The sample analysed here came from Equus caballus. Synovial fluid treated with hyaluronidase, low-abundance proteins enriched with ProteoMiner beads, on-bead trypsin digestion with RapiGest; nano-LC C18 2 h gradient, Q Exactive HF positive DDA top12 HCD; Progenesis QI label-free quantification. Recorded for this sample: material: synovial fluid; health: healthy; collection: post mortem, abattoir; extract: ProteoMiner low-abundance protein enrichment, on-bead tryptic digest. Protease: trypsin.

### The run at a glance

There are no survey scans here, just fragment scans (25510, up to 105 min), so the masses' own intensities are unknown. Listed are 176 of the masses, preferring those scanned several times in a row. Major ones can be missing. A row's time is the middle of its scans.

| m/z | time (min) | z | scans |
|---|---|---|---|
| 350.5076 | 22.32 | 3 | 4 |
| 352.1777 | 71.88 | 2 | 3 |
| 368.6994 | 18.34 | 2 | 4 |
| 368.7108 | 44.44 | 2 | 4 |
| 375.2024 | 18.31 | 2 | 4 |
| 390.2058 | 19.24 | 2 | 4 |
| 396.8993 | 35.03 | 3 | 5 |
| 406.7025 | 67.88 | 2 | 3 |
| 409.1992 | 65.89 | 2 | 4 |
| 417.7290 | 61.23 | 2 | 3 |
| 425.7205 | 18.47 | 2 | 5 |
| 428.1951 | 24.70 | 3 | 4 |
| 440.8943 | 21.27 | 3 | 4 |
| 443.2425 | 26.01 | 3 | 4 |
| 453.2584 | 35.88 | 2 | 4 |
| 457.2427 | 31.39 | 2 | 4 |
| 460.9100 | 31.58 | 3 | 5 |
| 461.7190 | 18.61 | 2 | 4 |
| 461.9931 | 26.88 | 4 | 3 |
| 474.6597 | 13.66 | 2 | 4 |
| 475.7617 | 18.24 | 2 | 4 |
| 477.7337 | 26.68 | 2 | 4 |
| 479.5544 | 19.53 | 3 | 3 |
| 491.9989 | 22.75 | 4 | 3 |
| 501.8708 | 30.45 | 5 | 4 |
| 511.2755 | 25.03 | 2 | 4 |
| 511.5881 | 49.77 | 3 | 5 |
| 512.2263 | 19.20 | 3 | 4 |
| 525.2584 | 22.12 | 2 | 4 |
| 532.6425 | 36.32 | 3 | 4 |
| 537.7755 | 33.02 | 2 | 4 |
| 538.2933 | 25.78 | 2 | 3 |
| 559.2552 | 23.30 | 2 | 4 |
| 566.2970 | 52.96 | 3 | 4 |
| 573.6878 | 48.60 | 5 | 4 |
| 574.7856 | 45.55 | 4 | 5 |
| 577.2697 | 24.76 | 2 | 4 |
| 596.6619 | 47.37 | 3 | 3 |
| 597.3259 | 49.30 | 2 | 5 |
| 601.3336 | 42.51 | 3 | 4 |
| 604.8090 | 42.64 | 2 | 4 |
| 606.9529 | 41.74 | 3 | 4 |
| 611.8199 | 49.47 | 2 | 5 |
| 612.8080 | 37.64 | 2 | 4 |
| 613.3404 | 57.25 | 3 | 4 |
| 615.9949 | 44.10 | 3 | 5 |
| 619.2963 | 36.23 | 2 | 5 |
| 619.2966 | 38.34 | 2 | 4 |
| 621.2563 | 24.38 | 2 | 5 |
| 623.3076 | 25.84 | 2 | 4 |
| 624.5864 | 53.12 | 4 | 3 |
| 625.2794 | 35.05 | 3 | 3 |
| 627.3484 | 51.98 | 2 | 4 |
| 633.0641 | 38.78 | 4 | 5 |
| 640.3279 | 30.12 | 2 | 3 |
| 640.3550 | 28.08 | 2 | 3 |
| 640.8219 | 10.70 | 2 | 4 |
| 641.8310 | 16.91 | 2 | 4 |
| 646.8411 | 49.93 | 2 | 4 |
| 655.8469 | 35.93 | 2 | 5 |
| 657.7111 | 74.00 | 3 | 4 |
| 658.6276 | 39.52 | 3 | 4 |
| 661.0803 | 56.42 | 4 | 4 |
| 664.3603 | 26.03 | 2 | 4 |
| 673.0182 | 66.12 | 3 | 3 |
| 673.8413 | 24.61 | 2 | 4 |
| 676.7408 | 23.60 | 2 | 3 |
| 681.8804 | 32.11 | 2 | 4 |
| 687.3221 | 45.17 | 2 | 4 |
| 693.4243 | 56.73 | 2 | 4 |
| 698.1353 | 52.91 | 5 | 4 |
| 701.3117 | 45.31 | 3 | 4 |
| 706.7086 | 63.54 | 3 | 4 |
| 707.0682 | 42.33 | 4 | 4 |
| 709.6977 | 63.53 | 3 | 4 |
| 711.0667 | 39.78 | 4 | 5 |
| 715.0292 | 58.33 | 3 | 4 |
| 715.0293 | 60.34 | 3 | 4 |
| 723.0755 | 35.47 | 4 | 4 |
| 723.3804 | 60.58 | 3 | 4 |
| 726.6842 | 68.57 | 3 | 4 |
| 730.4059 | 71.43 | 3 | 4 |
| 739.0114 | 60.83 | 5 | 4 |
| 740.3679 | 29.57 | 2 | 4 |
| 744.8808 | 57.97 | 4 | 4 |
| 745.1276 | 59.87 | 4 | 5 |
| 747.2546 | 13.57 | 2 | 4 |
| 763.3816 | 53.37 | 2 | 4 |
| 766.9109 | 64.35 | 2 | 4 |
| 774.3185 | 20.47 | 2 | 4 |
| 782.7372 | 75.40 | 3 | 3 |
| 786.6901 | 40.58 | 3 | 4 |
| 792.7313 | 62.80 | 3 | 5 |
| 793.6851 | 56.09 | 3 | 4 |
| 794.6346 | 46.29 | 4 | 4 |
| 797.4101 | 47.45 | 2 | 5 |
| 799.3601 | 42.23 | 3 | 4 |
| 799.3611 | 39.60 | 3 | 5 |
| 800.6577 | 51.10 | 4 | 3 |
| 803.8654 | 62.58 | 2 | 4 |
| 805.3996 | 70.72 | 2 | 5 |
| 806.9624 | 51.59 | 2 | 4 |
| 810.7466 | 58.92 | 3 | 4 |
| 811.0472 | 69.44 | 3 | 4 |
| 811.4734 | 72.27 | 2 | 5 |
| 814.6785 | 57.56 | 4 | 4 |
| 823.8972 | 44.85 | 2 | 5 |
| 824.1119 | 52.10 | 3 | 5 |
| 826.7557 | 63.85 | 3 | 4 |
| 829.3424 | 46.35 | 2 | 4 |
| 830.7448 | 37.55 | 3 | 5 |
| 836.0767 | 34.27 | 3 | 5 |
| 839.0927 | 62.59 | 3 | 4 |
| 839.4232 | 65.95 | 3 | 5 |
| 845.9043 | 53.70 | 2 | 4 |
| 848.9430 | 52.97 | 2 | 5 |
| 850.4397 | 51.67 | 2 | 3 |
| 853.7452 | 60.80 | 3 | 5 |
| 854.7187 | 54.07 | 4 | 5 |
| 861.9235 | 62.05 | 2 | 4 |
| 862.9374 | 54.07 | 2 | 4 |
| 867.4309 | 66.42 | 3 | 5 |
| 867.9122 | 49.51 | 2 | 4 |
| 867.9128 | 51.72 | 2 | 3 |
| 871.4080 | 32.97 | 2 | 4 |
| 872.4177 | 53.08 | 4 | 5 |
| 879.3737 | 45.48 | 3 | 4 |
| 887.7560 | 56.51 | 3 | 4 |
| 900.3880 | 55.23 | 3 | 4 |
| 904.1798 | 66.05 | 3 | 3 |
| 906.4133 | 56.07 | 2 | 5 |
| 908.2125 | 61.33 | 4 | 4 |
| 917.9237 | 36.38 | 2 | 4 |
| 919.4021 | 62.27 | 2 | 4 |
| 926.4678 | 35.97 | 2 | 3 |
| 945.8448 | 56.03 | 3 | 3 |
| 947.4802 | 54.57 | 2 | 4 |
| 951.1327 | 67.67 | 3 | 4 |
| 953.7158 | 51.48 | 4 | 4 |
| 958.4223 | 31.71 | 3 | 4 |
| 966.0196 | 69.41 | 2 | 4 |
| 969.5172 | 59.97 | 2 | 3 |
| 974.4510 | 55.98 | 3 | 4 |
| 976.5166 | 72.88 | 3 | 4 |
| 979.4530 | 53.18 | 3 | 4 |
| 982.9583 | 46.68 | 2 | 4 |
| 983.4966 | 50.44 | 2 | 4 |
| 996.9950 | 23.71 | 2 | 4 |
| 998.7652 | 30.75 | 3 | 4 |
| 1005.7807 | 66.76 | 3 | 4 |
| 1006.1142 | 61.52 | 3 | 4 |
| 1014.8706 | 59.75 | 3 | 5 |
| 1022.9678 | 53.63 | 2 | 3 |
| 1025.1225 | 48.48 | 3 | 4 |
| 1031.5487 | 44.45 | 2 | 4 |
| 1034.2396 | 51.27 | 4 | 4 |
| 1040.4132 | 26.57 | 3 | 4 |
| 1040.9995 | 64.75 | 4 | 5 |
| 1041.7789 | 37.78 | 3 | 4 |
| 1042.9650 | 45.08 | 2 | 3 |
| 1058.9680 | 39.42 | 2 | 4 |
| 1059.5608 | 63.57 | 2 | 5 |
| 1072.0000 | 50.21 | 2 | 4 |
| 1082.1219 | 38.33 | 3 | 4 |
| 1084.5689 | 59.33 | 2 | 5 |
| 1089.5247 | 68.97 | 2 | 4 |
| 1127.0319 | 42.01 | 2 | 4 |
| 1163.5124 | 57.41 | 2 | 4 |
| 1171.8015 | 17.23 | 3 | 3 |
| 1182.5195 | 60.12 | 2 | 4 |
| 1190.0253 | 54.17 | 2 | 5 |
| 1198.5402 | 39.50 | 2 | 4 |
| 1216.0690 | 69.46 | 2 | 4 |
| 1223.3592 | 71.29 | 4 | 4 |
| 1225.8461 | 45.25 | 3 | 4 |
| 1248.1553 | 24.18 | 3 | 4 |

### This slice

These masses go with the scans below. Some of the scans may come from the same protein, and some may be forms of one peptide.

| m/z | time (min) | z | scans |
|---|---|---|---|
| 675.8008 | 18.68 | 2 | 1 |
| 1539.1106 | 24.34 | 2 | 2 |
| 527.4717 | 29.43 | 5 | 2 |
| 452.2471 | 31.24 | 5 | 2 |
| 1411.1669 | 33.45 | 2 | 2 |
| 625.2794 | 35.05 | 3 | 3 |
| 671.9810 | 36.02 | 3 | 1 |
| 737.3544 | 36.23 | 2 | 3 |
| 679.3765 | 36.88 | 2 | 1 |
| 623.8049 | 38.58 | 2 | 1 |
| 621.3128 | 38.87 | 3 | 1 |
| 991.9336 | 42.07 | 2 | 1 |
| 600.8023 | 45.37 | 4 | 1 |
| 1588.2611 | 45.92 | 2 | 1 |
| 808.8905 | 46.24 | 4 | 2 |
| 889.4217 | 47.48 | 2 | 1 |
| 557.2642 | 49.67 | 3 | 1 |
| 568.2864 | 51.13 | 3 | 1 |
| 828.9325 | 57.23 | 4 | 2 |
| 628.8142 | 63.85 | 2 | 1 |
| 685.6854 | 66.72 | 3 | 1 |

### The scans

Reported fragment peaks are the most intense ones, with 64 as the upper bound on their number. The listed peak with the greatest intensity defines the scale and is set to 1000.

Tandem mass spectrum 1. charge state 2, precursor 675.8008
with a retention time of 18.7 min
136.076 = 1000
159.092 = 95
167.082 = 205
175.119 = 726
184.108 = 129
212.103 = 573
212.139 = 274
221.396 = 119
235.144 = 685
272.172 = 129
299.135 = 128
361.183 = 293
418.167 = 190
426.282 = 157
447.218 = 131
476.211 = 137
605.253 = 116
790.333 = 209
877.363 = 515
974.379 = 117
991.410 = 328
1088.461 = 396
Peptide call: YVPNSGQEDADR
Confidence in the match: 99%
Lower-ranked matches: n/a
Protein: Thrombospondin-4 (THBS4, F7E0P3)
Labelled peaks:
m/z 175.119: y(1)
m/z 361.183: y(3)
m/z 476.211: y(4)
m/z 605.253: y(5)
m/z 790.333: y(7)
m/z 877.363: y(8)
m/z 991.410: y(9)
m/z 1088.461: y(10)
m/z 974.379: y(9)-NH3
m/z 235.144: a(2)
m/z 184.108: internal-PN-CO
m/z 212.103: internal-PN
m/z 299.135: internal-PNS
m/z 136.076: imm(Y)

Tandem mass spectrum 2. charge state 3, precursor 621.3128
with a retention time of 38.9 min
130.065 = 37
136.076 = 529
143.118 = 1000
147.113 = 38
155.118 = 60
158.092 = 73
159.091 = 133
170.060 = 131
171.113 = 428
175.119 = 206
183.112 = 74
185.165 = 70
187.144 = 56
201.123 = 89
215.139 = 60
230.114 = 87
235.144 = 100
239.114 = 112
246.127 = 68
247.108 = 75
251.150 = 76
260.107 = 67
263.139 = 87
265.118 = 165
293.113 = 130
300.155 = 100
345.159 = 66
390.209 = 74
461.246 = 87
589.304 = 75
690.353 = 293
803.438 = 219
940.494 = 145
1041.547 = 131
Peptide call: GLEYVMQTHLTQAAGSR
Confidence in the match: 99%
Lower-ranked matches: n/a
Protein: Collagen alpha-3(VI) chain (COL6A3, A0A5F5PTP6)
Labelled peaks:
m/z 175.119: y(1)
m/z 390.209: y(4)
m/z 461.246: y(5)
m/z 589.304: y(6)
m/z 690.353: y(7)
m/z 803.438: y(8)
m/z 940.494: y(9)
m/z 1041.547: y(10)
m/z 171.113: b(2)
m/z 300.155: b(3)
m/z 158.092: y(1)-NH3
m/z 143.118: a(2)
m/z 187.144: internal-LT-CO
m/z 215.139: internal-LT
m/z 230.114: internal-QT
m/z 235.144: internal-YV-CO
m/z 239.114: internal-TH
m/z 251.150: internal-HL
m/z 260.107: internal-MQ
m/z 263.139: internal-YV
m/z 265.118: internal-EY-CO
m/z 293.113: internal-EY
m/z 136.076: imm(Y)

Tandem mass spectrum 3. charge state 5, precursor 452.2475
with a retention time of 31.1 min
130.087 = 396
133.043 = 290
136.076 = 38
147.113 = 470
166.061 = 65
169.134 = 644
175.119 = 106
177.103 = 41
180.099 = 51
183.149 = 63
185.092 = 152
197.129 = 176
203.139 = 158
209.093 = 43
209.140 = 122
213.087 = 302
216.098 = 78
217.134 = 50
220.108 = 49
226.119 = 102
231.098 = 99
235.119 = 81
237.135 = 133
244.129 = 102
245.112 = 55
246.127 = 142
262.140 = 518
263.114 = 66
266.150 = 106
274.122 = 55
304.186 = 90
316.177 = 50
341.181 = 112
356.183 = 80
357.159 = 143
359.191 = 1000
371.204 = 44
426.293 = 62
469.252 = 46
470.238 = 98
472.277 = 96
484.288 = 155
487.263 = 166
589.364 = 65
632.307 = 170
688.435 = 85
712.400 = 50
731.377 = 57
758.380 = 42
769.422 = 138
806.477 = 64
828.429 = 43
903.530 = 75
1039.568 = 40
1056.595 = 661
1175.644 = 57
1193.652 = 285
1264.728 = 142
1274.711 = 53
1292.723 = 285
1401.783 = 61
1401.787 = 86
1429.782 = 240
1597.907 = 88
Peptide call: LRRPIAFSDHVHPVC(cam)LPDK
Confidence in the match: 99%
Lower-ranked matches: n/a
Protein: Prothrombin (F2, F7BFJ1)
Labelled peaks:
m/z 147.113: y(1)
m/z 262.140: y(2)
m/z 359.191: y(3)
m/z 180.099: y(3)++
m/z 472.277: y(4)
m/z 632.307: y(5)
m/z 731.377: y(6)
m/z 828.429: y(7)
m/z 426.293: b(3)
m/z 175.119: b(4)+++
m/z 1056.595: b(9)
m/z 1193.652: b(10)
m/z 1292.723: b(11)
m/z 1429.782: b(12)
m/z 130.087: y(1)-NH3
m/z 244.129: y(2)-H2O
m/z 245.112: y(2)-NH3
m/z 341.181: y(3)-H2O
m/z 1039.568: b(9)-NH3
m/z 1175.644: b(10)-H2O
m/z 1274.711: b(11)-H2O
m/z 1264.728: a(11)
m/z 1401.787: a(12)
m/z 169.134: internal-PV-CO
m/z 185.092: internal-PD-CO
m/z 197.129: internal-PV
m/z 209.140: internal-HV-CO
m/z 213.087: internal-PD
m/z 235.119: internal-HP
m/z 237.135: internal-HV
m/z 246.127: internal-C(cam)L-CO
m/z 274.122: internal-C(cam)L
m/z 357.159: internal-PVC(cam)
m/z 133.043: imm(C(cam))

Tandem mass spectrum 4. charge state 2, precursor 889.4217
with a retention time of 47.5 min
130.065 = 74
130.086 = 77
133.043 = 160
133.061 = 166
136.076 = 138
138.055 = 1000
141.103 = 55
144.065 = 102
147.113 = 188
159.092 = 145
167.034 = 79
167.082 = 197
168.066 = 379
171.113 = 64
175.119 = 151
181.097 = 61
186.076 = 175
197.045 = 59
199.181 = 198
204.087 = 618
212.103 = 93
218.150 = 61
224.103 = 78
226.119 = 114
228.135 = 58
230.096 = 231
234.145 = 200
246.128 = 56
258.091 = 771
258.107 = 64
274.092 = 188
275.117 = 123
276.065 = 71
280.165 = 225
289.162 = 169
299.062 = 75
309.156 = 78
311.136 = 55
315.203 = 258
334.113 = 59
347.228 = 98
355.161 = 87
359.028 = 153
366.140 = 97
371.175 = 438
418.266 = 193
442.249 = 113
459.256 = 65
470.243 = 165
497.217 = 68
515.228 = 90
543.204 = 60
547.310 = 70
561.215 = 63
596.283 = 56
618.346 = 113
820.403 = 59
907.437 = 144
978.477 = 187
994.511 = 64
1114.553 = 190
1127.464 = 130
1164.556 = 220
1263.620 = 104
Peptide call: GSPC(cam)LVWASSDAEALSK
Confidence in the match: 99%
Lower-ranked matches: n/a
Protein: Prothrombin (F2, F7BFJ1)
Labelled peaks:
m/z 147.113: y(1)
m/z 234.145: y(2)
m/z 347.228: y(3)
m/z 418.266: y(4)
m/z 547.310: y(5)
m/z 618.346: y(6)
m/z 820.403: y(8)
m/z 907.437: y(9)
m/z 978.477: y(10)
m/z 1164.556: y(11)
m/z 1263.620: y(12)
m/z 515.228: b(5)
m/z 130.086: y(1)-NH3
m/z 224.103: b(3)-H2O
m/z 497.217: b(5)-H2O
m/z 596.283: b(6)-H2O
m/z 371.175: internal-PC(cam)L
m/z 470.243: internal-PC(cam)LV
m/z 133.043: imm(C(cam))
m/z 159.092: imm(W)

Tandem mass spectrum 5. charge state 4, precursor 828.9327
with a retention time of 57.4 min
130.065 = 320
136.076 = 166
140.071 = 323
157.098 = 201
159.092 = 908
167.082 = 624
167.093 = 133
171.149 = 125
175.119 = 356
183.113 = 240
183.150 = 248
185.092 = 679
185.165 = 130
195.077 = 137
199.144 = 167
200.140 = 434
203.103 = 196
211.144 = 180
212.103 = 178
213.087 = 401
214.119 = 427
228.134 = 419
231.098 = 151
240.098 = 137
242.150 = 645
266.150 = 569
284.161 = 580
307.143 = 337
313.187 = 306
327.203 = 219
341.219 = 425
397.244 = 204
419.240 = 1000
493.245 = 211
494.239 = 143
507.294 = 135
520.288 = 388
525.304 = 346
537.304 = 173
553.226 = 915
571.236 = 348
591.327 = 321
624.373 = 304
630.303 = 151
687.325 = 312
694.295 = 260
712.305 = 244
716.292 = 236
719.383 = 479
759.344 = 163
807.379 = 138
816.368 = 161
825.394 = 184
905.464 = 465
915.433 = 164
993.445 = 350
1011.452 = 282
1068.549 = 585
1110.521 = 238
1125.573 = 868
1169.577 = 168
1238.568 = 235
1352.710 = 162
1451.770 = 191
Peptide call: ETWTGHIGEVQPSVLQVVNLPIVEH(cam)SVC(cam)K
Confidence in the match: 60%
Lower-ranked matches: ETWTGHIGEVQPSVLQVVNLPIVE(cam)HSVC(cam)K 10%
Positional isomers that this scan does not fully resolve.
Protein: Prothrombin (F2, F7BFJ1), if the peptide is right
Labelled peaks for the leading candidate:
m/z 307.143: y(2)
m/z 493.245: y(4)
m/z 687.325: y(5)
m/z 816.368: y(6)
m/z 915.433: y(7)
m/z 1125.573: y(9)
m/z 1352.710: y(11)
m/z 1451.770: y(12)
m/z 231.098: b(2)
m/z 712.305: b(6)
m/z 825.394: b(7)
m/z 1011.452: b(9)
m/z 1110.521: b(10)
m/z 213.087: b(2)-H2O
m/z 694.295: b(6)-H2O
m/z 807.379: b(7)-H2O
m/z 993.445: b(9)-H2O
m/z 203.103: a(2)
m/z 266.150: internal-PSV-H2O
m/z 284.161: internal-PSV
m/z 313.187: internal-VVN
m/z 327.203: internal-QVV
m/z 341.219: internal-VLQ
m/z 397.244: internal-PSVL
m/z 525.304: internal-PSVLQ
m/z 624.373: internal-PSVLQV
m/z 159.092: imm(W)

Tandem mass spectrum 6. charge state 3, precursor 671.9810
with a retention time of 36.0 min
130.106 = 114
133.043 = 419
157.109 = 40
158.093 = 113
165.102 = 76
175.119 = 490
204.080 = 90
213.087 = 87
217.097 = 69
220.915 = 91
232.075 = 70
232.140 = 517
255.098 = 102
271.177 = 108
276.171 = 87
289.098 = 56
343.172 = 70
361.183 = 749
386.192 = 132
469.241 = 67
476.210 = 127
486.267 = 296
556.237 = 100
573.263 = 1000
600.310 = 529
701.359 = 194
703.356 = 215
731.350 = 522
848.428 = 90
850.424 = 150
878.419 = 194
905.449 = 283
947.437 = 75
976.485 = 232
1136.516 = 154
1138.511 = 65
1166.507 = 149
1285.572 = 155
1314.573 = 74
Peptide call: RITDNMFC(cam)AGFKPDEGR
Confidence in the match: 99%
Lower-ranked matches: n/a
Protein: Prothrombin (F2, F7BFJ1)
Labelled peaks:
m/z 175.119: y(1)
m/z 232.140: y(2)
m/z 361.183: y(3)
m/z 476.210: y(4)
m/z 573.263: y(5)
m/z 701.359: y(6)
m/z 848.428: y(7)
m/z 905.449: y(8)
m/z 976.485: y(9)
m/z 1136.516: y(10)
m/z 486.267: b(4)
m/z 600.310: b(5)
m/z 731.350: b(6)
m/z 878.419: b(7)
m/z 1166.507: b(10)
m/z 157.109: y(1)-H2O
m/z 158.093: y(1)-NH3
m/z 343.172: y(3)-H2O
m/z 556.237: y(5)-NH3
m/z 469.241: b(4)-NH3
m/z 703.356: a(6)
m/z 850.424: a(7)
m/z 1138.511: a(10)
m/z 204.080: internal-C(cam)A-CO
m/z 213.087: internal-PD
m/z 232.075: internal-C(cam)A
m/z 276.171: internal-FK
m/z 289.098: internal-C(cam)AG
m/z 133.043: imm(C(cam))

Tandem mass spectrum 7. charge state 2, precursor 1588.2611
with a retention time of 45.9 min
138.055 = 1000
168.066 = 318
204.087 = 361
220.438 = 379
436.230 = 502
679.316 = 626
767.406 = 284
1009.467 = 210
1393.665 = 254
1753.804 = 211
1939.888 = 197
Peptide call: LAVTTHGSPC(cam)LVWASSDAEALSKDQDFNR
Confidence in the match: 90%
Lower-ranked matches: n/a
Protein: Prothrombin (F2, F7BFJ1)
Labelled peaks:
m/z 436.230: y(3)
m/z 679.316: y(5)
m/z 1009.467: y(8)
m/z 1393.665: y(12)
m/z 1753.804: y(16)
m/z 1939.888: y(17)
m/z 767.406: b(8)

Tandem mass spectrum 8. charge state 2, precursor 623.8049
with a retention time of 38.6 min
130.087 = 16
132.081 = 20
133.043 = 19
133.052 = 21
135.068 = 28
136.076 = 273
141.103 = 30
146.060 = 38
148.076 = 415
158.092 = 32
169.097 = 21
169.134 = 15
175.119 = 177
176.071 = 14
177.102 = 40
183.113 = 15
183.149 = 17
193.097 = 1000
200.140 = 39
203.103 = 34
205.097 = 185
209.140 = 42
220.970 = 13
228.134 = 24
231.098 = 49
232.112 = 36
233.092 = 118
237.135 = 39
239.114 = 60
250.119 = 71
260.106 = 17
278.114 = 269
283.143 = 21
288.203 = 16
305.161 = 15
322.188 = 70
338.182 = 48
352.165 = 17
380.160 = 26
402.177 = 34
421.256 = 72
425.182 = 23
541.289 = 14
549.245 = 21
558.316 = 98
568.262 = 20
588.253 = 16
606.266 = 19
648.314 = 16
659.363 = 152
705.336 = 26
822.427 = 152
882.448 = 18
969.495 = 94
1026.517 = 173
Peptide call: (cam)-YGFYTHVFR
Confidence in the match: 85%
Lower-ranked matches: n/a
Protein: Prothrombin (F2, F7BFJ1)
Labelled peaks:
m/z 175.119: y(1)
m/z 322.188: y(2)
m/z 421.256: y(3)
m/z 558.316: y(4)
m/z 659.363: y(5)
m/z 822.427: y(6)
m/z 969.495: y(7)
m/z 1026.517: y(8)
m/z 278.114: b(2)
m/z 425.182: b(3)
m/z 158.092: y(1)-NH3
m/z 305.161: y(2)-NH3
m/z 541.289: y(4)-NH3
m/z 260.106: b(2)-H2O
m/z 193.097: a(1)
m/z 250.119: a(2)
m/z 177.102: internal-GF-CO
m/z 205.097: internal-GF
m/z 209.140: internal-HV-CO
m/z 237.135: internal-HV
m/z 239.114: internal-TH
m/z 338.182: internal-THV
m/z 402.177: internal-YTH
m/z 549.245: internal-FYTH
m/z 136.076: imm(Y)

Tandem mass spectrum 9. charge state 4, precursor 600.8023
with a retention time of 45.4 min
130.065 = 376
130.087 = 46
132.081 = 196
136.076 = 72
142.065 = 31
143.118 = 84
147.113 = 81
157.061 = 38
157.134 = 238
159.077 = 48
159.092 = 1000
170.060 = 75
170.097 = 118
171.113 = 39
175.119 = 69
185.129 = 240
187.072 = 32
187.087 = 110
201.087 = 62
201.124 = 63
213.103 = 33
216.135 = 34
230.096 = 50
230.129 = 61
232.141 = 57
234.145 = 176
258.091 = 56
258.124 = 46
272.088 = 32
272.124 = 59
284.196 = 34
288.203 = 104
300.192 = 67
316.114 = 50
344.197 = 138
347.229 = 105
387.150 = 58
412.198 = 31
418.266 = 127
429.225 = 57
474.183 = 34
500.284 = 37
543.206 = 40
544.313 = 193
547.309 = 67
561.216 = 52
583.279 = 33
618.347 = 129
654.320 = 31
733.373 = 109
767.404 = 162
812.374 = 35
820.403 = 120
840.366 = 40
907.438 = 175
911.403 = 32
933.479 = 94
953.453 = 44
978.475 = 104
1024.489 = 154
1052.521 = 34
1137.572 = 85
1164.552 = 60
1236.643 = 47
Relative to scan 4, the neutral mass is about 622.35 Da heavier. The peaks in common include that scan's y(3), y(4), y(5), y(6), y(8), y(9), y(10) and y(11). Moved by the same mass: that scan's b(5) to 1137.572 (b(11) here).
Peptide call: LAVTTHGSPC(cam)LVWASSDAEALSK
Confidence in the match: 99%
Lower-ranked matches: n/a
Protein: Prothrombin (F2, F7BFJ1)
Labelled peaks:
m/z 147.113: y(1)
m/z 234.145: y(2)
m/z 347.229: y(3)
m/z 418.266: y(4)
m/z 547.309: y(5)
m/z 618.347: y(6)
m/z 733.373: y(7)
m/z 820.403: y(8)
m/z 907.438: y(9)
m/z 978.475: y(10)
m/z 1164.552: y(11)
m/z 185.129: b(2)
m/z 284.196: b(3)
m/z 767.404: b(8)
m/z 1024.489: b(10)
m/z 1137.572: b(11)
m/z 1236.643: b(12)
m/z 130.087: y(1)-NH3
m/z 216.135: y(2)-H2O
m/z 201.124: y(4)-NH3++
m/z 157.134: a(2)
m/z 143.118: internal-AV-CO
m/z 159.077: internal-AS
m/z 171.113: internal-AV
m/z 187.072: internal-DA
m/z 201.087: internal-AE
m/z 230.096: internal-PC(cam)-CO
m/z 230.129: internal-WA-CO
m/z 258.091: internal-PC(cam)
m/z 258.124: internal-WA
m/z 272.124: internal-AEA
m/z 316.114: internal-DAE
m/z 387.150: internal-DAEA
m/z 159.092: imm(W)

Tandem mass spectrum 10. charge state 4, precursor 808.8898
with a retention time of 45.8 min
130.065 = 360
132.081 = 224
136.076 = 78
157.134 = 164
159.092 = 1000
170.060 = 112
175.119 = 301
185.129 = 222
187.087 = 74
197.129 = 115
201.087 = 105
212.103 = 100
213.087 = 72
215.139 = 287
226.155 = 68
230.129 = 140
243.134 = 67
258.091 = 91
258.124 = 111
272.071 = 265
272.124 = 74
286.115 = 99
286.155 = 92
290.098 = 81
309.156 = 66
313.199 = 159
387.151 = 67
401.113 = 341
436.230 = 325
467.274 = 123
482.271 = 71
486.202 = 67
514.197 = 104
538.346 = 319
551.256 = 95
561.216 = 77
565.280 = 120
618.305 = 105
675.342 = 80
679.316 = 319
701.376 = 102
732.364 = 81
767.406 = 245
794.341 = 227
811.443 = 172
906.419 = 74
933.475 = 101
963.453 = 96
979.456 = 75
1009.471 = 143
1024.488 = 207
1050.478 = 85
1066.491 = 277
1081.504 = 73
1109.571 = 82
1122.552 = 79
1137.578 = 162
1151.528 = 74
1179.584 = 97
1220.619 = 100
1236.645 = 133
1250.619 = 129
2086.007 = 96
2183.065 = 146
Against scan 7, this peptide measures about 57.02 Da heavier. Recurring here: that scan's b(8), y(3) and y(5). Shifted by that mass: that scan's y(8) to 1066.491.
Peptide call: LAVTTHGSPC(cam)LVWASSDAEALSK(cam)DQDFNR
Confidence in the match: 70%
Lower-ranked matches: n/a
Protein: Prothrombin (F2, F7BFJ1), if the peptide is right
Labelled peaks:
m/z 175.119: y(1)
m/z 436.230: y(3)
m/z 551.256: y(4)
m/z 679.316: y(5)
m/z 794.341: y(6)
m/z 979.456: y(7)
m/z 1066.491: y(8)
m/z 1179.584: y(9)
m/z 1250.619: y(10)
m/z 185.129: b(2)
m/z 767.406: b(8)
m/z 1024.488: b(10)
m/z 1137.578: b(11)
m/z 1236.645: b(12)
m/z 157.134: a(2)
m/z 1109.571: a(11)
m/z 201.087: internal-AE
m/z 230.129: internal-WA-CO
m/z 258.091: internal-PC(cam)
m/z 258.124: internal-WA
m/z 272.124: internal-AEA
m/z 286.155: internal-VW
m/z 290.098: internal-SSD
m/z 387.151: internal-DAEA
m/z 159.092: imm(W)

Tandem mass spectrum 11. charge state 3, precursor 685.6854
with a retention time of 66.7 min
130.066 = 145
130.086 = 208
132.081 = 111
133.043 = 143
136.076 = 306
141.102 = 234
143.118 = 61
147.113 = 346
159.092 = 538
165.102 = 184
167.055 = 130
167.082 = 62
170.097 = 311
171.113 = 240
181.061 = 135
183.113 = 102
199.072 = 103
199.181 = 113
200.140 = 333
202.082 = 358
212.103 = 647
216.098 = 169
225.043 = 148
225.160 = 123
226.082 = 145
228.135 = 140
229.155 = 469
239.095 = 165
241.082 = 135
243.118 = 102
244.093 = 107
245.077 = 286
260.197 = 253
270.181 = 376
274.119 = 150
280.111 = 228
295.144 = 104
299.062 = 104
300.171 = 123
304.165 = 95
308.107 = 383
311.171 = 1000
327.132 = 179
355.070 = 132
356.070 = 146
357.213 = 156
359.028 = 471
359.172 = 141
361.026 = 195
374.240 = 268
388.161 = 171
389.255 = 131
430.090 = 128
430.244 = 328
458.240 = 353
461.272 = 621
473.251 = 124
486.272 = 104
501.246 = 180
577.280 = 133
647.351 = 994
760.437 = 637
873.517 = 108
Peptide call: LGVFC(cam)FSQENIIWSNLK
Confidence in the match: 99%
Lower-ranked matches: n/a
Protein: Thrombospondin-4 (THBS4, F7E0P3)
Labelled peaks:
m/z 147.113: y(1)
m/z 260.197: y(2)
m/z 374.240: y(3)
m/z 461.272: y(4)
m/z 647.351: y(5)
m/z 760.437: y(6)
m/z 873.517: y(7)
m/z 171.113: b(2)
m/z 270.181: b(3)
m/z 577.280: b(5)
m/z 130.086: y(1)-NH3
m/z 357.213: y(3)-NH3
m/z 143.118: a(2)
m/z 304.165: internal-GVF
m/z 388.161: internal-WSN
m/z 501.246: internal-IWSN
m/z 133.043: imm(C(cam))
m/z 159.092: imm(W)

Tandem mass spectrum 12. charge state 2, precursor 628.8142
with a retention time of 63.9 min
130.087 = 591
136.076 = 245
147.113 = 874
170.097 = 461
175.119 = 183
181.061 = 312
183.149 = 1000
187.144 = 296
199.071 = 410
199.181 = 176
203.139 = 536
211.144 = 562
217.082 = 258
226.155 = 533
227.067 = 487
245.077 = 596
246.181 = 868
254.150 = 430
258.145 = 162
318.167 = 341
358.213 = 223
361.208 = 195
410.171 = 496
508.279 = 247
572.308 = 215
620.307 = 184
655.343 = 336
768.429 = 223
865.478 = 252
Peptide call: EDFPLFFDVK
Confidence in the match: 99%
Lower-ranked matches: n/a
Protein: Prothrombin (F2, F7BFJ1)
Labelled peaks:
m/z 147.113: y(1)
m/z 246.181: y(2)
m/z 361.208: y(3)
m/z 508.279: y(4)
m/z 655.343: y(5)
m/z 768.429: y(6)
m/z 865.478: y(7)
m/z 245.077: b(2)
m/z 130.087: y(1)-NH3
m/z 227.067: b(2)-H2O
m/z 217.082: a(2)
m/z 183.149: internal-PL-CO
m/z 211.144: internal-PL
m/z 358.213: internal-FPL
m/z 410.171: internal-FFD
m/z 620.307: internal-PLFFD

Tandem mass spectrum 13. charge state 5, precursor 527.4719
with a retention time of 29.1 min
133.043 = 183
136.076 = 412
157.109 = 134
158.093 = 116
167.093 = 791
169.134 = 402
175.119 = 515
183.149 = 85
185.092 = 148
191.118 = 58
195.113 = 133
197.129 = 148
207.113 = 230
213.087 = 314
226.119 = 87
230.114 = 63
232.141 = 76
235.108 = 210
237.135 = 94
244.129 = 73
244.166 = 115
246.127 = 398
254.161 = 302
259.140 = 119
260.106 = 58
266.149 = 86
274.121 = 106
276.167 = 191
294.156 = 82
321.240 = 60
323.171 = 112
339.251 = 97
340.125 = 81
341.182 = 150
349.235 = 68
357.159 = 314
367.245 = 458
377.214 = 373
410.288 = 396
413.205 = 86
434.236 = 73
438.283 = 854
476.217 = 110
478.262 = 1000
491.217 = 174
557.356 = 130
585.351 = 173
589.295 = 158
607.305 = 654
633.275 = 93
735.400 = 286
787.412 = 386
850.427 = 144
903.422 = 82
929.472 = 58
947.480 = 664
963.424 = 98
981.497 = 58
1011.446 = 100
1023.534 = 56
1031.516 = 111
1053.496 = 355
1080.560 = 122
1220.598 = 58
Peptide call: RPIAFSDH(cam)VHPVC(cam)LPDKETTTR
Confidence in the match: 70%
Lower-ranked matches: RPIAFSDHVH(cam)PVC(cam)LPDKETTTR 5%
Positional isomers that this scan does not fully resolve.
Protein: Prothrombin (F2, F7BFJ1), if the peptide is right
Labelled peaks for the leading candidate:
m/z 175.119: y(1)
m/z 276.167: y(2)
m/z 377.214: y(3)
m/z 478.262: y(4)
m/z 607.305: y(5)
m/z 735.400: y(6)
m/z 850.427: y(7)
m/z 947.480: y(8)
m/z 1220.598: y(10)
m/z 254.161: b(2)
m/z 367.245: b(3)
m/z 438.283: b(4)
m/z 585.351: b(5)
m/z 787.412: b(7)
m/z 981.497: b(8)
m/z 1080.560: b(9)
m/z 157.109: y(1)-H2O
m/z 158.093: y(1)-NH3
m/z 259.140: y(2)-NH3
m/z 589.295: y(5)-H2O
m/z 929.472: y(8)-H2O
m/z 237.135: b(2)-NH3
m/z 349.235: b(3)-H2O
m/z 339.251: a(3)
m/z 410.288: a(4)
m/z 557.356: a(5)
m/z 169.134: internal-PV-CO
m/z 185.092: internal-PD-CO
m/z 197.129: internal-PV
m/z 207.113: internal-FS-CO
m/z 213.087: internal-PD
m/z 235.108: internal-FS
m/z 244.129: internal-DK
m/z 246.127: internal-C(cam)L-CO
m/z 260.106: internal-VC(cam)
m/z 274.121: internal-C(cam)L
m/z 294.156: internal-H(cam)V
m/z 341.182: internal-PDK
m/z 357.159: internal-PVC(cam)
m/z 133.043: imm(C(cam))

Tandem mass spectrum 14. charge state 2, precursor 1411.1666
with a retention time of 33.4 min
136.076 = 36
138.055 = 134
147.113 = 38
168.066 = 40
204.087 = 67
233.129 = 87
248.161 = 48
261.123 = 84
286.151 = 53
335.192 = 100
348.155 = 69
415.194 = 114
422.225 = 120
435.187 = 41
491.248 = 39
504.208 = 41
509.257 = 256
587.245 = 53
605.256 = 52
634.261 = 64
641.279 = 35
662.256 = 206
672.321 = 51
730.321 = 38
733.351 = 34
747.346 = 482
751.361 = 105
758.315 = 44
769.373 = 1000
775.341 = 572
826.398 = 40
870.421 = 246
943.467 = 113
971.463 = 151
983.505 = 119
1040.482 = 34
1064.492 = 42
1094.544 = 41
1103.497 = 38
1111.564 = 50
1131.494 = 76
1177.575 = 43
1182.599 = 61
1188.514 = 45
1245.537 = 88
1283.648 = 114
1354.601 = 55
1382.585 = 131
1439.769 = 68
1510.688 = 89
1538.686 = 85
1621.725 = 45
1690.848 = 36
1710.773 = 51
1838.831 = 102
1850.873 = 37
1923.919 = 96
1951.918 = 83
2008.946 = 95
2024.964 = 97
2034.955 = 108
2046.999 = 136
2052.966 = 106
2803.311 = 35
Peptide call: REEC(cam)SIPVC(cam)GGHGVTAQLTPYSSSTK
Confidence in the match: 99%
Lower-ranked matches: n/a
Protein: Prothrombin (F2, F7BFJ1)
Labelled peaks:
m/z 147.113: y(1)
m/z 248.161: y(2)
m/z 335.192: y(3)
m/z 422.225: y(4)
m/z 509.257: y(5)
m/z 672.321: y(6)
m/z 769.373: y(7)
m/z 870.421: y(8)
m/z 983.505: y(9)
m/z 1111.564: y(10)
m/z 1182.599: y(11)
m/z 1283.648: y(12)
m/z 1690.848: y(17)
m/z 1850.873: y(18)
m/z 2046.999: y(20)
m/z 286.151: b(2)
m/z 415.194: b(3)
m/z 662.256: b(5)
m/z 775.341: b(6)
m/z 971.463: b(8)
m/z 1131.494: b(9)
m/z 1188.514: b(10)
m/z 1245.537: b(11)
m/z 1382.585: b(12)
m/z 1538.686: b(14)
m/z 1710.773: b(16)
m/z 1838.831: b(17)
m/z 1951.918: b(18)
m/z 2052.966: b(19)
m/z 491.248: y(5)-H2O
m/z 751.361: y(7)-H2O
m/z 1094.544: y(10)-NH3
m/z 758.315: b(6)-NH3
m/z 1621.725: b(15)-H2O
m/z 2034.955: b(19)-H2O
m/z 634.261: a(5)
m/z 747.346: a(6)
m/z 943.467: a(8)
m/z 1103.497: a(9)
m/z 1354.601: a(12)
m/z 1510.688: a(14)
m/z 1923.919: a(18)
m/z 2024.964: a(19)
m/z 233.129: internal-PY-CO
m/z 261.123: internal-PY
m/z 348.155: internal-PYS
m/z 435.187: internal-PYSS
m/z 136.076: imm(Y)

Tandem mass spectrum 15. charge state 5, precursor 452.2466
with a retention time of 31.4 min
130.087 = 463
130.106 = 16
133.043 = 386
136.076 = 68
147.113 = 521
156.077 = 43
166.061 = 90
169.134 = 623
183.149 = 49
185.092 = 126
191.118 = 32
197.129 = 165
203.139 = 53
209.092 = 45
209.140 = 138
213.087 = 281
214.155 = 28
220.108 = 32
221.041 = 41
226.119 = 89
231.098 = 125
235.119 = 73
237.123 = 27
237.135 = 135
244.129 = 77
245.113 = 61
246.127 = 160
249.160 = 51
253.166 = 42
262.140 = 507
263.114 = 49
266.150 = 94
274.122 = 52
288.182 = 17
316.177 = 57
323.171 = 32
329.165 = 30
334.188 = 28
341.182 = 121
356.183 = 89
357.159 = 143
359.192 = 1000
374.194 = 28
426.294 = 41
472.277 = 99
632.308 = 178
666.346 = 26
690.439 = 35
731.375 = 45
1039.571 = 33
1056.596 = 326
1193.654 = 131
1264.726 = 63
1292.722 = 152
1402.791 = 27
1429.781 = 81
The same precursor as scan 3 and at about the same time. Shared peaks include scan 3's b(11), b(12), y(1), y(2), y(3), y(4), y(5) and y(6).
Peptide call: LRRPIAFSDHVHPVC(cam)LPDK
Confidence in the match: 99%
Lower-ranked matches: n/a
Protein: Prothrombin (F2, F7BFJ1)
Labelled peaks:
m/z 147.113: y(1)
m/z 262.140: y(2)
m/z 359.192: y(3)
m/z 472.277: y(4)
m/z 632.308: y(5)
m/z 731.375: y(6)
m/z 426.294: b(3)
m/z 1056.596: b(9)
m/z 1193.654: b(10)
m/z 1292.722: b(11)
m/z 1429.781: b(12)
m/z 130.087: y(1)-NH3
m/z 244.129: y(2)-H2O
m/z 245.113: y(2)-NH3
m/z 341.182: y(3)-H2O
m/z 253.166: b(2)-NH3
m/z 690.439: b(6)-NH3
m/z 1039.571: b(9)-NH3
m/z 1264.726: a(11)
m/z 169.134: internal-PV-CO
m/z 185.092: internal-PD-CO
m/z 197.129: internal-PV
m/z 209.140: internal-HV-CO
m/z 213.087: internal-PD
m/z 235.119: internal-HP
m/z 237.135: internal-HV
m/z 246.127: internal-C(cam)L-CO
m/z 274.122: internal-C(cam)L
m/z 334.188: internal-VHP
m/z 357.159: internal-PVC(cam)
m/z 374.194: internal-HVH
m/z 133.043: imm(C(cam))

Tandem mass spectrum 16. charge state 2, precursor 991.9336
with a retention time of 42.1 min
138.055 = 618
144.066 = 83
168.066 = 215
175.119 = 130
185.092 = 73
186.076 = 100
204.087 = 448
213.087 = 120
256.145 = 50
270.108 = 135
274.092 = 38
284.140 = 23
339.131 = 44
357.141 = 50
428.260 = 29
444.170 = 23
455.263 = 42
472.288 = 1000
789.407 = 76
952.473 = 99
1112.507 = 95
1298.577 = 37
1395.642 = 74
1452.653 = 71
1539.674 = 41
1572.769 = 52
Peptide call: PDGSSSGPWC(cam)YTTDPTVR
Confidence in the match: 99%
Lower-ranked matches: n/a
Protein: Prothrombin (F2, F7BFJ1)
Labelled peaks:
m/z 175.119: y(1)
m/z 472.288: y(4)
m/z 789.407: y(7)
m/z 952.473: y(8)
m/z 1112.507: y(9)
m/z 1298.577: y(10)
m/z 1395.642: y(11)
m/z 1452.653: y(12)
m/z 1539.674: y(13)
m/z 213.087: b(2)
m/z 270.108: b(3)
m/z 357.141: b(4)
m/z 444.170: b(5)
m/z 455.263: y(4)-NH3
m/z 339.131: b(4)-H2O
m/z 185.092: a(2)
m/z 256.145: internal-PW-CO
m/z 284.140: internal-PW

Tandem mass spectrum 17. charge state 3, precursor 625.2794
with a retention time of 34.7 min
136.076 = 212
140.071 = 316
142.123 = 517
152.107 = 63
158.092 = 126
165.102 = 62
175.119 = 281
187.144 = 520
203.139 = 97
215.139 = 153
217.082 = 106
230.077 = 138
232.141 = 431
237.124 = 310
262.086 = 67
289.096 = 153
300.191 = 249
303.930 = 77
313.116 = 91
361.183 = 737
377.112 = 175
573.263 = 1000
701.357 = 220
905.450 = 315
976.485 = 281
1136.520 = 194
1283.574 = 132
Relative to scan 6, this peptide measures about 140.10 Da lighter. Shared peaks include that scan's y(1), y(2), y(3), y(5), y(6), y(8), y(9) and y(10).
Peptide call: ITDNM(ox)FC(cam)AGFKPDEGR
Confidence in the match: 99%
Lower-ranked matches: n/a
Protein: Prothrombin (F2, F7BFJ1)
Labelled peaks:
m/z 175.119: y(1)
m/z 232.141: y(2)
m/z 361.183: y(3)
m/z 573.263: y(5)
m/z 701.357: y(6)
m/z 905.450: y(8)
m/z 976.485: y(9)
m/z 1136.520: y(10)
m/z 1283.574: y(11)
m/z 215.139: b(2)
m/z 158.092: y(1)-NH3
m/z 187.144: a(2)
m/z 217.082: internal-TD
m/z 230.077: internal-DN
m/z 262.086: internal-NM(ox)
m/z 289.096: internal-C(cam)AG
m/z 377.112: internal-DNM(ox)

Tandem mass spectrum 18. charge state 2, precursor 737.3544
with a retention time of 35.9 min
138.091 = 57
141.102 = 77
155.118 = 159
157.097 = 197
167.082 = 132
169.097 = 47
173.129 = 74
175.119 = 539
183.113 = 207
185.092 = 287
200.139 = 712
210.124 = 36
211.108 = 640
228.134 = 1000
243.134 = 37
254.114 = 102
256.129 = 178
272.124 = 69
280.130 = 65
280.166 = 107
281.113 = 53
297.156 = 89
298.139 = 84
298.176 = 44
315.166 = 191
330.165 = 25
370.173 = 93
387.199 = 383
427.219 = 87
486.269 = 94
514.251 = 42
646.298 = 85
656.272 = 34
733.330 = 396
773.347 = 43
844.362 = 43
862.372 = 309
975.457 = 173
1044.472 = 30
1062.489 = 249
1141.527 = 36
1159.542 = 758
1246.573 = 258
Peptide call: NLSPSLESC(cam)VPDR
Confidence in the match: 99%
Lower-ranked matches: n/a
Protein: Prothrombin (F2, F7BFJ1)
Labelled peaks:
m/z 175.119: y(1)
m/z 387.199: y(3)
m/z 486.269: y(4)
m/z 646.298: y(5)
m/z 733.330: y(6)
m/z 862.372: y(7)
m/z 975.457: y(8)
m/z 1062.489: y(9)
m/z 1159.542: y(10)
m/z 1246.573: y(11)
m/z 228.134: b(2)
m/z 315.166: b(3)
m/z 370.173: y(3)-NH3
m/z 844.362: y(7)-H2O
m/z 1044.472: y(9)-H2O
m/z 1141.527: y(10)-H2O
m/z 210.124: b(2)-H2O
m/z 211.108: b(2)-NH3
m/z 297.156: b(3)-H2O
m/z 298.139: b(3)-NH3
m/z 200.139: a(2)
m/z 157.097: internal-SP-CO
m/z 167.082: internal-SP-H2O
m/z 185.092: internal-SP
m/z 243.134: internal-LE
m/z 254.114: internal-SPS-H2O
m/z 272.124: internal-SPS
m/z 280.166: internal-LSP-H2O
m/z 298.176: internal-LSP
m/z 330.165: internal-SLE
m/z 427.219: internal-PSLE
m/z 514.251: internal-PSLES

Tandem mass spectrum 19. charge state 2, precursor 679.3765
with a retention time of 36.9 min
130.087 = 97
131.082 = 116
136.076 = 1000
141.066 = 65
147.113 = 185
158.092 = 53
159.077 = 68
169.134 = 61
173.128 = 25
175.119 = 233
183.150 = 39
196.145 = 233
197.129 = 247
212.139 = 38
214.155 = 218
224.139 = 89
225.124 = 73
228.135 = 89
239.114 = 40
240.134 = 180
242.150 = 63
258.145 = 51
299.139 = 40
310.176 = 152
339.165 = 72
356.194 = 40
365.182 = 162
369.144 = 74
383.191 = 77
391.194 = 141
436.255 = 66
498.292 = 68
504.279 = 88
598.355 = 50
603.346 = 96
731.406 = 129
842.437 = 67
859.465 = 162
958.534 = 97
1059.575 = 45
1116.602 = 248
Peptide call: QLGTVQQVISER
Confidence in the match: 99%
Lower-ranked matches: n/a
Protein: Collagen alpha-3(VI) chain (COL6A3, A0A5F5PTP6)
Labelled peaks:
m/z 175.119: y(1)
m/z 391.194: y(3)
m/z 504.279: y(4)
m/z 603.346: y(5)
m/z 731.406: y(6)
m/z 859.465: y(7)
m/z 958.534: y(8)
m/z 1059.575: y(9)
m/z 1116.602: y(10)
m/z 242.150: b(2)
m/z 158.092: y(1)-NH3
m/z 842.437: y(7)-NH3
m/z 224.139: b(2)-H2O
m/z 225.124: b(2)-NH3
m/z 383.191: b(4)-NH3
m/z 214.155: a(2)
m/z 240.134: internal-GTV-H2O
m/z 258.145: internal-GTV
m/z 356.194: internal-VQQ

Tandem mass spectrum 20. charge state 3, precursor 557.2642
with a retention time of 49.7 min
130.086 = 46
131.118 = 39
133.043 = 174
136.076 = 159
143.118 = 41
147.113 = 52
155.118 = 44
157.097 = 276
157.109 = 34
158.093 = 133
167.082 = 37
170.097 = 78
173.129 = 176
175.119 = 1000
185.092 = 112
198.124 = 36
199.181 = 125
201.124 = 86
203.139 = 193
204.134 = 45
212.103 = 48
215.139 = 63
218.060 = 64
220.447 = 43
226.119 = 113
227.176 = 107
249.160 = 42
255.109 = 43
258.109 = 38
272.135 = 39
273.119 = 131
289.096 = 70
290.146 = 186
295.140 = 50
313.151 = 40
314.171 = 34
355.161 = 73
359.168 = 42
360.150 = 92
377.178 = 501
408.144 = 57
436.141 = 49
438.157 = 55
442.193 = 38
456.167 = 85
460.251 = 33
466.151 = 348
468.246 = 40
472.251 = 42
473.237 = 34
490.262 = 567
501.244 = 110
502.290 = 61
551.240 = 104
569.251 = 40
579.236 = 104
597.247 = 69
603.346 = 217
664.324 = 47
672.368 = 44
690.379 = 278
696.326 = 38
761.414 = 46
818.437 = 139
Peptide call: SPQELLC(cam)GASLISDR with an aluminium ion in place of three protons (+23.958 Da) (unlocalised)
Confidence in the match: 90%
Lower-ranked matches: n/a
Protein: Prothrombin (F2, F7BFJ1)
Labelled peaks:
m/z 175.119: y(1)
m/z 290.146: y(2)
m/z 377.178: y(3)
m/z 490.262: y(4)
m/z 603.346: y(5)
m/z 690.379: y(6)
m/z 761.414: y(7)
m/z 818.437: y(8)
m/z 185.092: b(2)
m/z 313.151: b(3)
m/z 466.151: b(4)
m/z 579.236: b(5)
m/z 157.109: y(1)-H2O
m/z 158.093: y(1)-NH3
m/z 272.135: y(2)-H2O
m/z 273.119: y(2)-NH3
m/z 359.168: y(3)-H2O
m/z 360.150: y(3)-NH3
m/z 472.251: y(4)-H2O
m/z 473.237: y(4)-NH3
m/z 672.368: y(6)-H2O
m/z 167.082: b(2)-H2O
m/z 295.140: b(3)-H2O
m/z 157.097: a(2)
m/z 438.157: a(4)
m/z 551.240: a(5)
m/z 173.129: internal-SL-CO
m/z 198.124: internal-PQ-CO
m/z 199.181: internal-LL-CO
m/z 201.124: internal-SL
m/z 218.060: internal-C(cam)G
m/z 226.119: internal-PQ
m/z 227.176: internal-LL
m/z 289.096: internal-C(cam)GA
m/z 133.043: imm(C(cam))

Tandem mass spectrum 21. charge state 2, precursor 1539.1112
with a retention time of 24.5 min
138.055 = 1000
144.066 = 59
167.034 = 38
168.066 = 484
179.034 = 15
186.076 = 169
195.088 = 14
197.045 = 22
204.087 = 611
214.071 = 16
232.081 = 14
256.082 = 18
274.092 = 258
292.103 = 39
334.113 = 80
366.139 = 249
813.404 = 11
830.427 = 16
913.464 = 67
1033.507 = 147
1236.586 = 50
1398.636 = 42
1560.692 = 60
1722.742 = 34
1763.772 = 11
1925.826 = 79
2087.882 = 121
Peptide call: unknown

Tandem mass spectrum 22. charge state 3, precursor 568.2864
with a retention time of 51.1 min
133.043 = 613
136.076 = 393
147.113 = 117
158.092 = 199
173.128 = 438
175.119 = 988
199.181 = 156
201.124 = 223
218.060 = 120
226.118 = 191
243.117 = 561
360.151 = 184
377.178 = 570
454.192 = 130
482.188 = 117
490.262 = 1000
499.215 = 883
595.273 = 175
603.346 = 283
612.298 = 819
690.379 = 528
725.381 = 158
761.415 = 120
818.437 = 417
Relative to scan 20, this peptide measures about 33.07 Da heavier. The peaks in common include scan 20's y(1), y(3), y(4), y(5), y(6), y(7) and y(8). Shifted by that mass: scan 20's b(4) to 499.215, b(5) to 612.298.
Peptide call: (cam)-SPQELLC(cam)GASLISDR
Confidence in the match: 70%
Lower-ranked matches: n/a
Protein: Prothrombin (F2, F7BFJ1), if the peptide is right
Labelled peaks:
m/z 175.119: y(1)
m/z 377.178: y(3)
m/z 490.262: y(4)
m/z 603.346: y(5)
m/z 690.379: y(6)
m/z 761.415: y(7)
m/z 818.437: y(8)
m/z 499.215: b(4)
m/z 612.298: b(5)
m/z 725.381: b(6)
m/z 158.092: y(1)-NH3
m/z 360.151: y(3)-NH3
m/z 482.188: b(4)-NH3
m/z 595.273: b(5)-NH3
m/z 173.128: internal-SL-CO
m/z 201.124: internal-SL
m/z 218.060: internal-C(cam)G
m/z 226.118: internal-PQ
m/z 133.043: imm(C(cam))

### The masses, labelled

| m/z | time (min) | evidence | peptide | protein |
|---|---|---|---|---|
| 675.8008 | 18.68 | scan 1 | YVPNSGQEDADR | THBS4 |
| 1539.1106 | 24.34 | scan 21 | unlabelled | - |
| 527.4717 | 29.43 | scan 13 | RPIAFSDH(cam)VHPVC(cam)LPDKETTTR (uncertain) | Prothrombin (F7BFJ1), if the peptide is right |
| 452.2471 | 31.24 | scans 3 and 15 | LRRPIAFSDHVHPVC(cam)LPDK | Prothrombin (F7BFJ1) |
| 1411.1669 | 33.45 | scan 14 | REEC(cam)SIPVC(cam)GGHGVTAQLTPYSSSTK | Prothrombin (F7BFJ1) |
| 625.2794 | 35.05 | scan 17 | ITDNM(ox)FC(cam)AGFKPDEGR | Prothrombin (F7BFJ1) |
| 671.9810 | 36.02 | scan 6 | RITDNMFC(cam)AGFKPDEGR | Prothrombin (F7BFJ1) |
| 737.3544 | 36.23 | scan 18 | NLSPSLESC(cam)VPDR | Prothrombin (F7BFJ1) |
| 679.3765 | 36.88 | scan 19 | QLGTVQQVISER | COL6A3 |
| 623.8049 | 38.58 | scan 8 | (cam)-YGFYTHVFR | Prothrombin (F7BFJ1) |
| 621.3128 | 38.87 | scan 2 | GLEYVMQTHLTQAAGSR | COL6A3 |
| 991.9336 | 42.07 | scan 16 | PDGSSSGPWC(cam)YTTDPTVR | Prothrombin (F7BFJ1) |
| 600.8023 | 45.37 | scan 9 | LAVTTHGSPC(cam)LVWASSDAEALSK | Prothrombin (F7BFJ1) |
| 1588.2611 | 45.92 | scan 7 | LAVTTHGSPC(cam)LVWASSDAEALSKDQDFNR | Prothrombin (F7BFJ1) |
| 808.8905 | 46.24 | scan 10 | LAVTTHGSPC(cam)LVWASSDAEALSK(cam)DQDFNR (uncertain) | Prothrombin (F7BFJ1), if the peptide is right |
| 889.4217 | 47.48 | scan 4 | GSPC(cam)LVWASSDAEALSK | Prothrombin (F7BFJ1) |
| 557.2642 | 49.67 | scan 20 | SPQELLC(cam)GASLISDR with an aluminium ion in place of three protons (+23.958 Da); the site is not settled | Prothrombin (F7BFJ1) |
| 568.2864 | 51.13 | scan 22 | (cam)-SPQELLC(cam)GASLISDR (uncertain) | Prothrombin (F7BFJ1), if the peptide is right |
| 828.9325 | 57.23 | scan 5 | ETWTGHIGEVQPSVLQVVNLPIVEH(cam)SVC(cam)K (uncertain) | Prothrombin (F7BFJ1), if the peptide is right |
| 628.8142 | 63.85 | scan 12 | EDFPLFFDVK | Prothrombin (F7BFJ1) |
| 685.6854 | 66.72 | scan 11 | LGVFC(cam)FSQENIIWSNLK | THBS4 |

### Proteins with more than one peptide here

- Scans 1 and 11: 2 peptides of Thrombospondin-4 (THBS4, F7E0P3). These scans cover residues 489-500 and 921-937 of its 961 residues.
- Scans 2 and 19: 2 peptides of Collagen alpha-3(VI) chain (COL6A3, A0A5F5PTP6). These scans cover residues 227-243 and 1299-1310 of its 3273 residues.
- Scans 3, 4, 6, 7, 8, 9, 12, 14, 15, 16, 17, 18 and 20: 12 peptides of Prothrombin (F2, F7BFJ1). These scans cover residues 161-217, 225-253, 318-327, 385-399, 468-486, 543-559 and 600-608 of its 622 residues. Scans 5, 10, 13 and 22 may belong here too.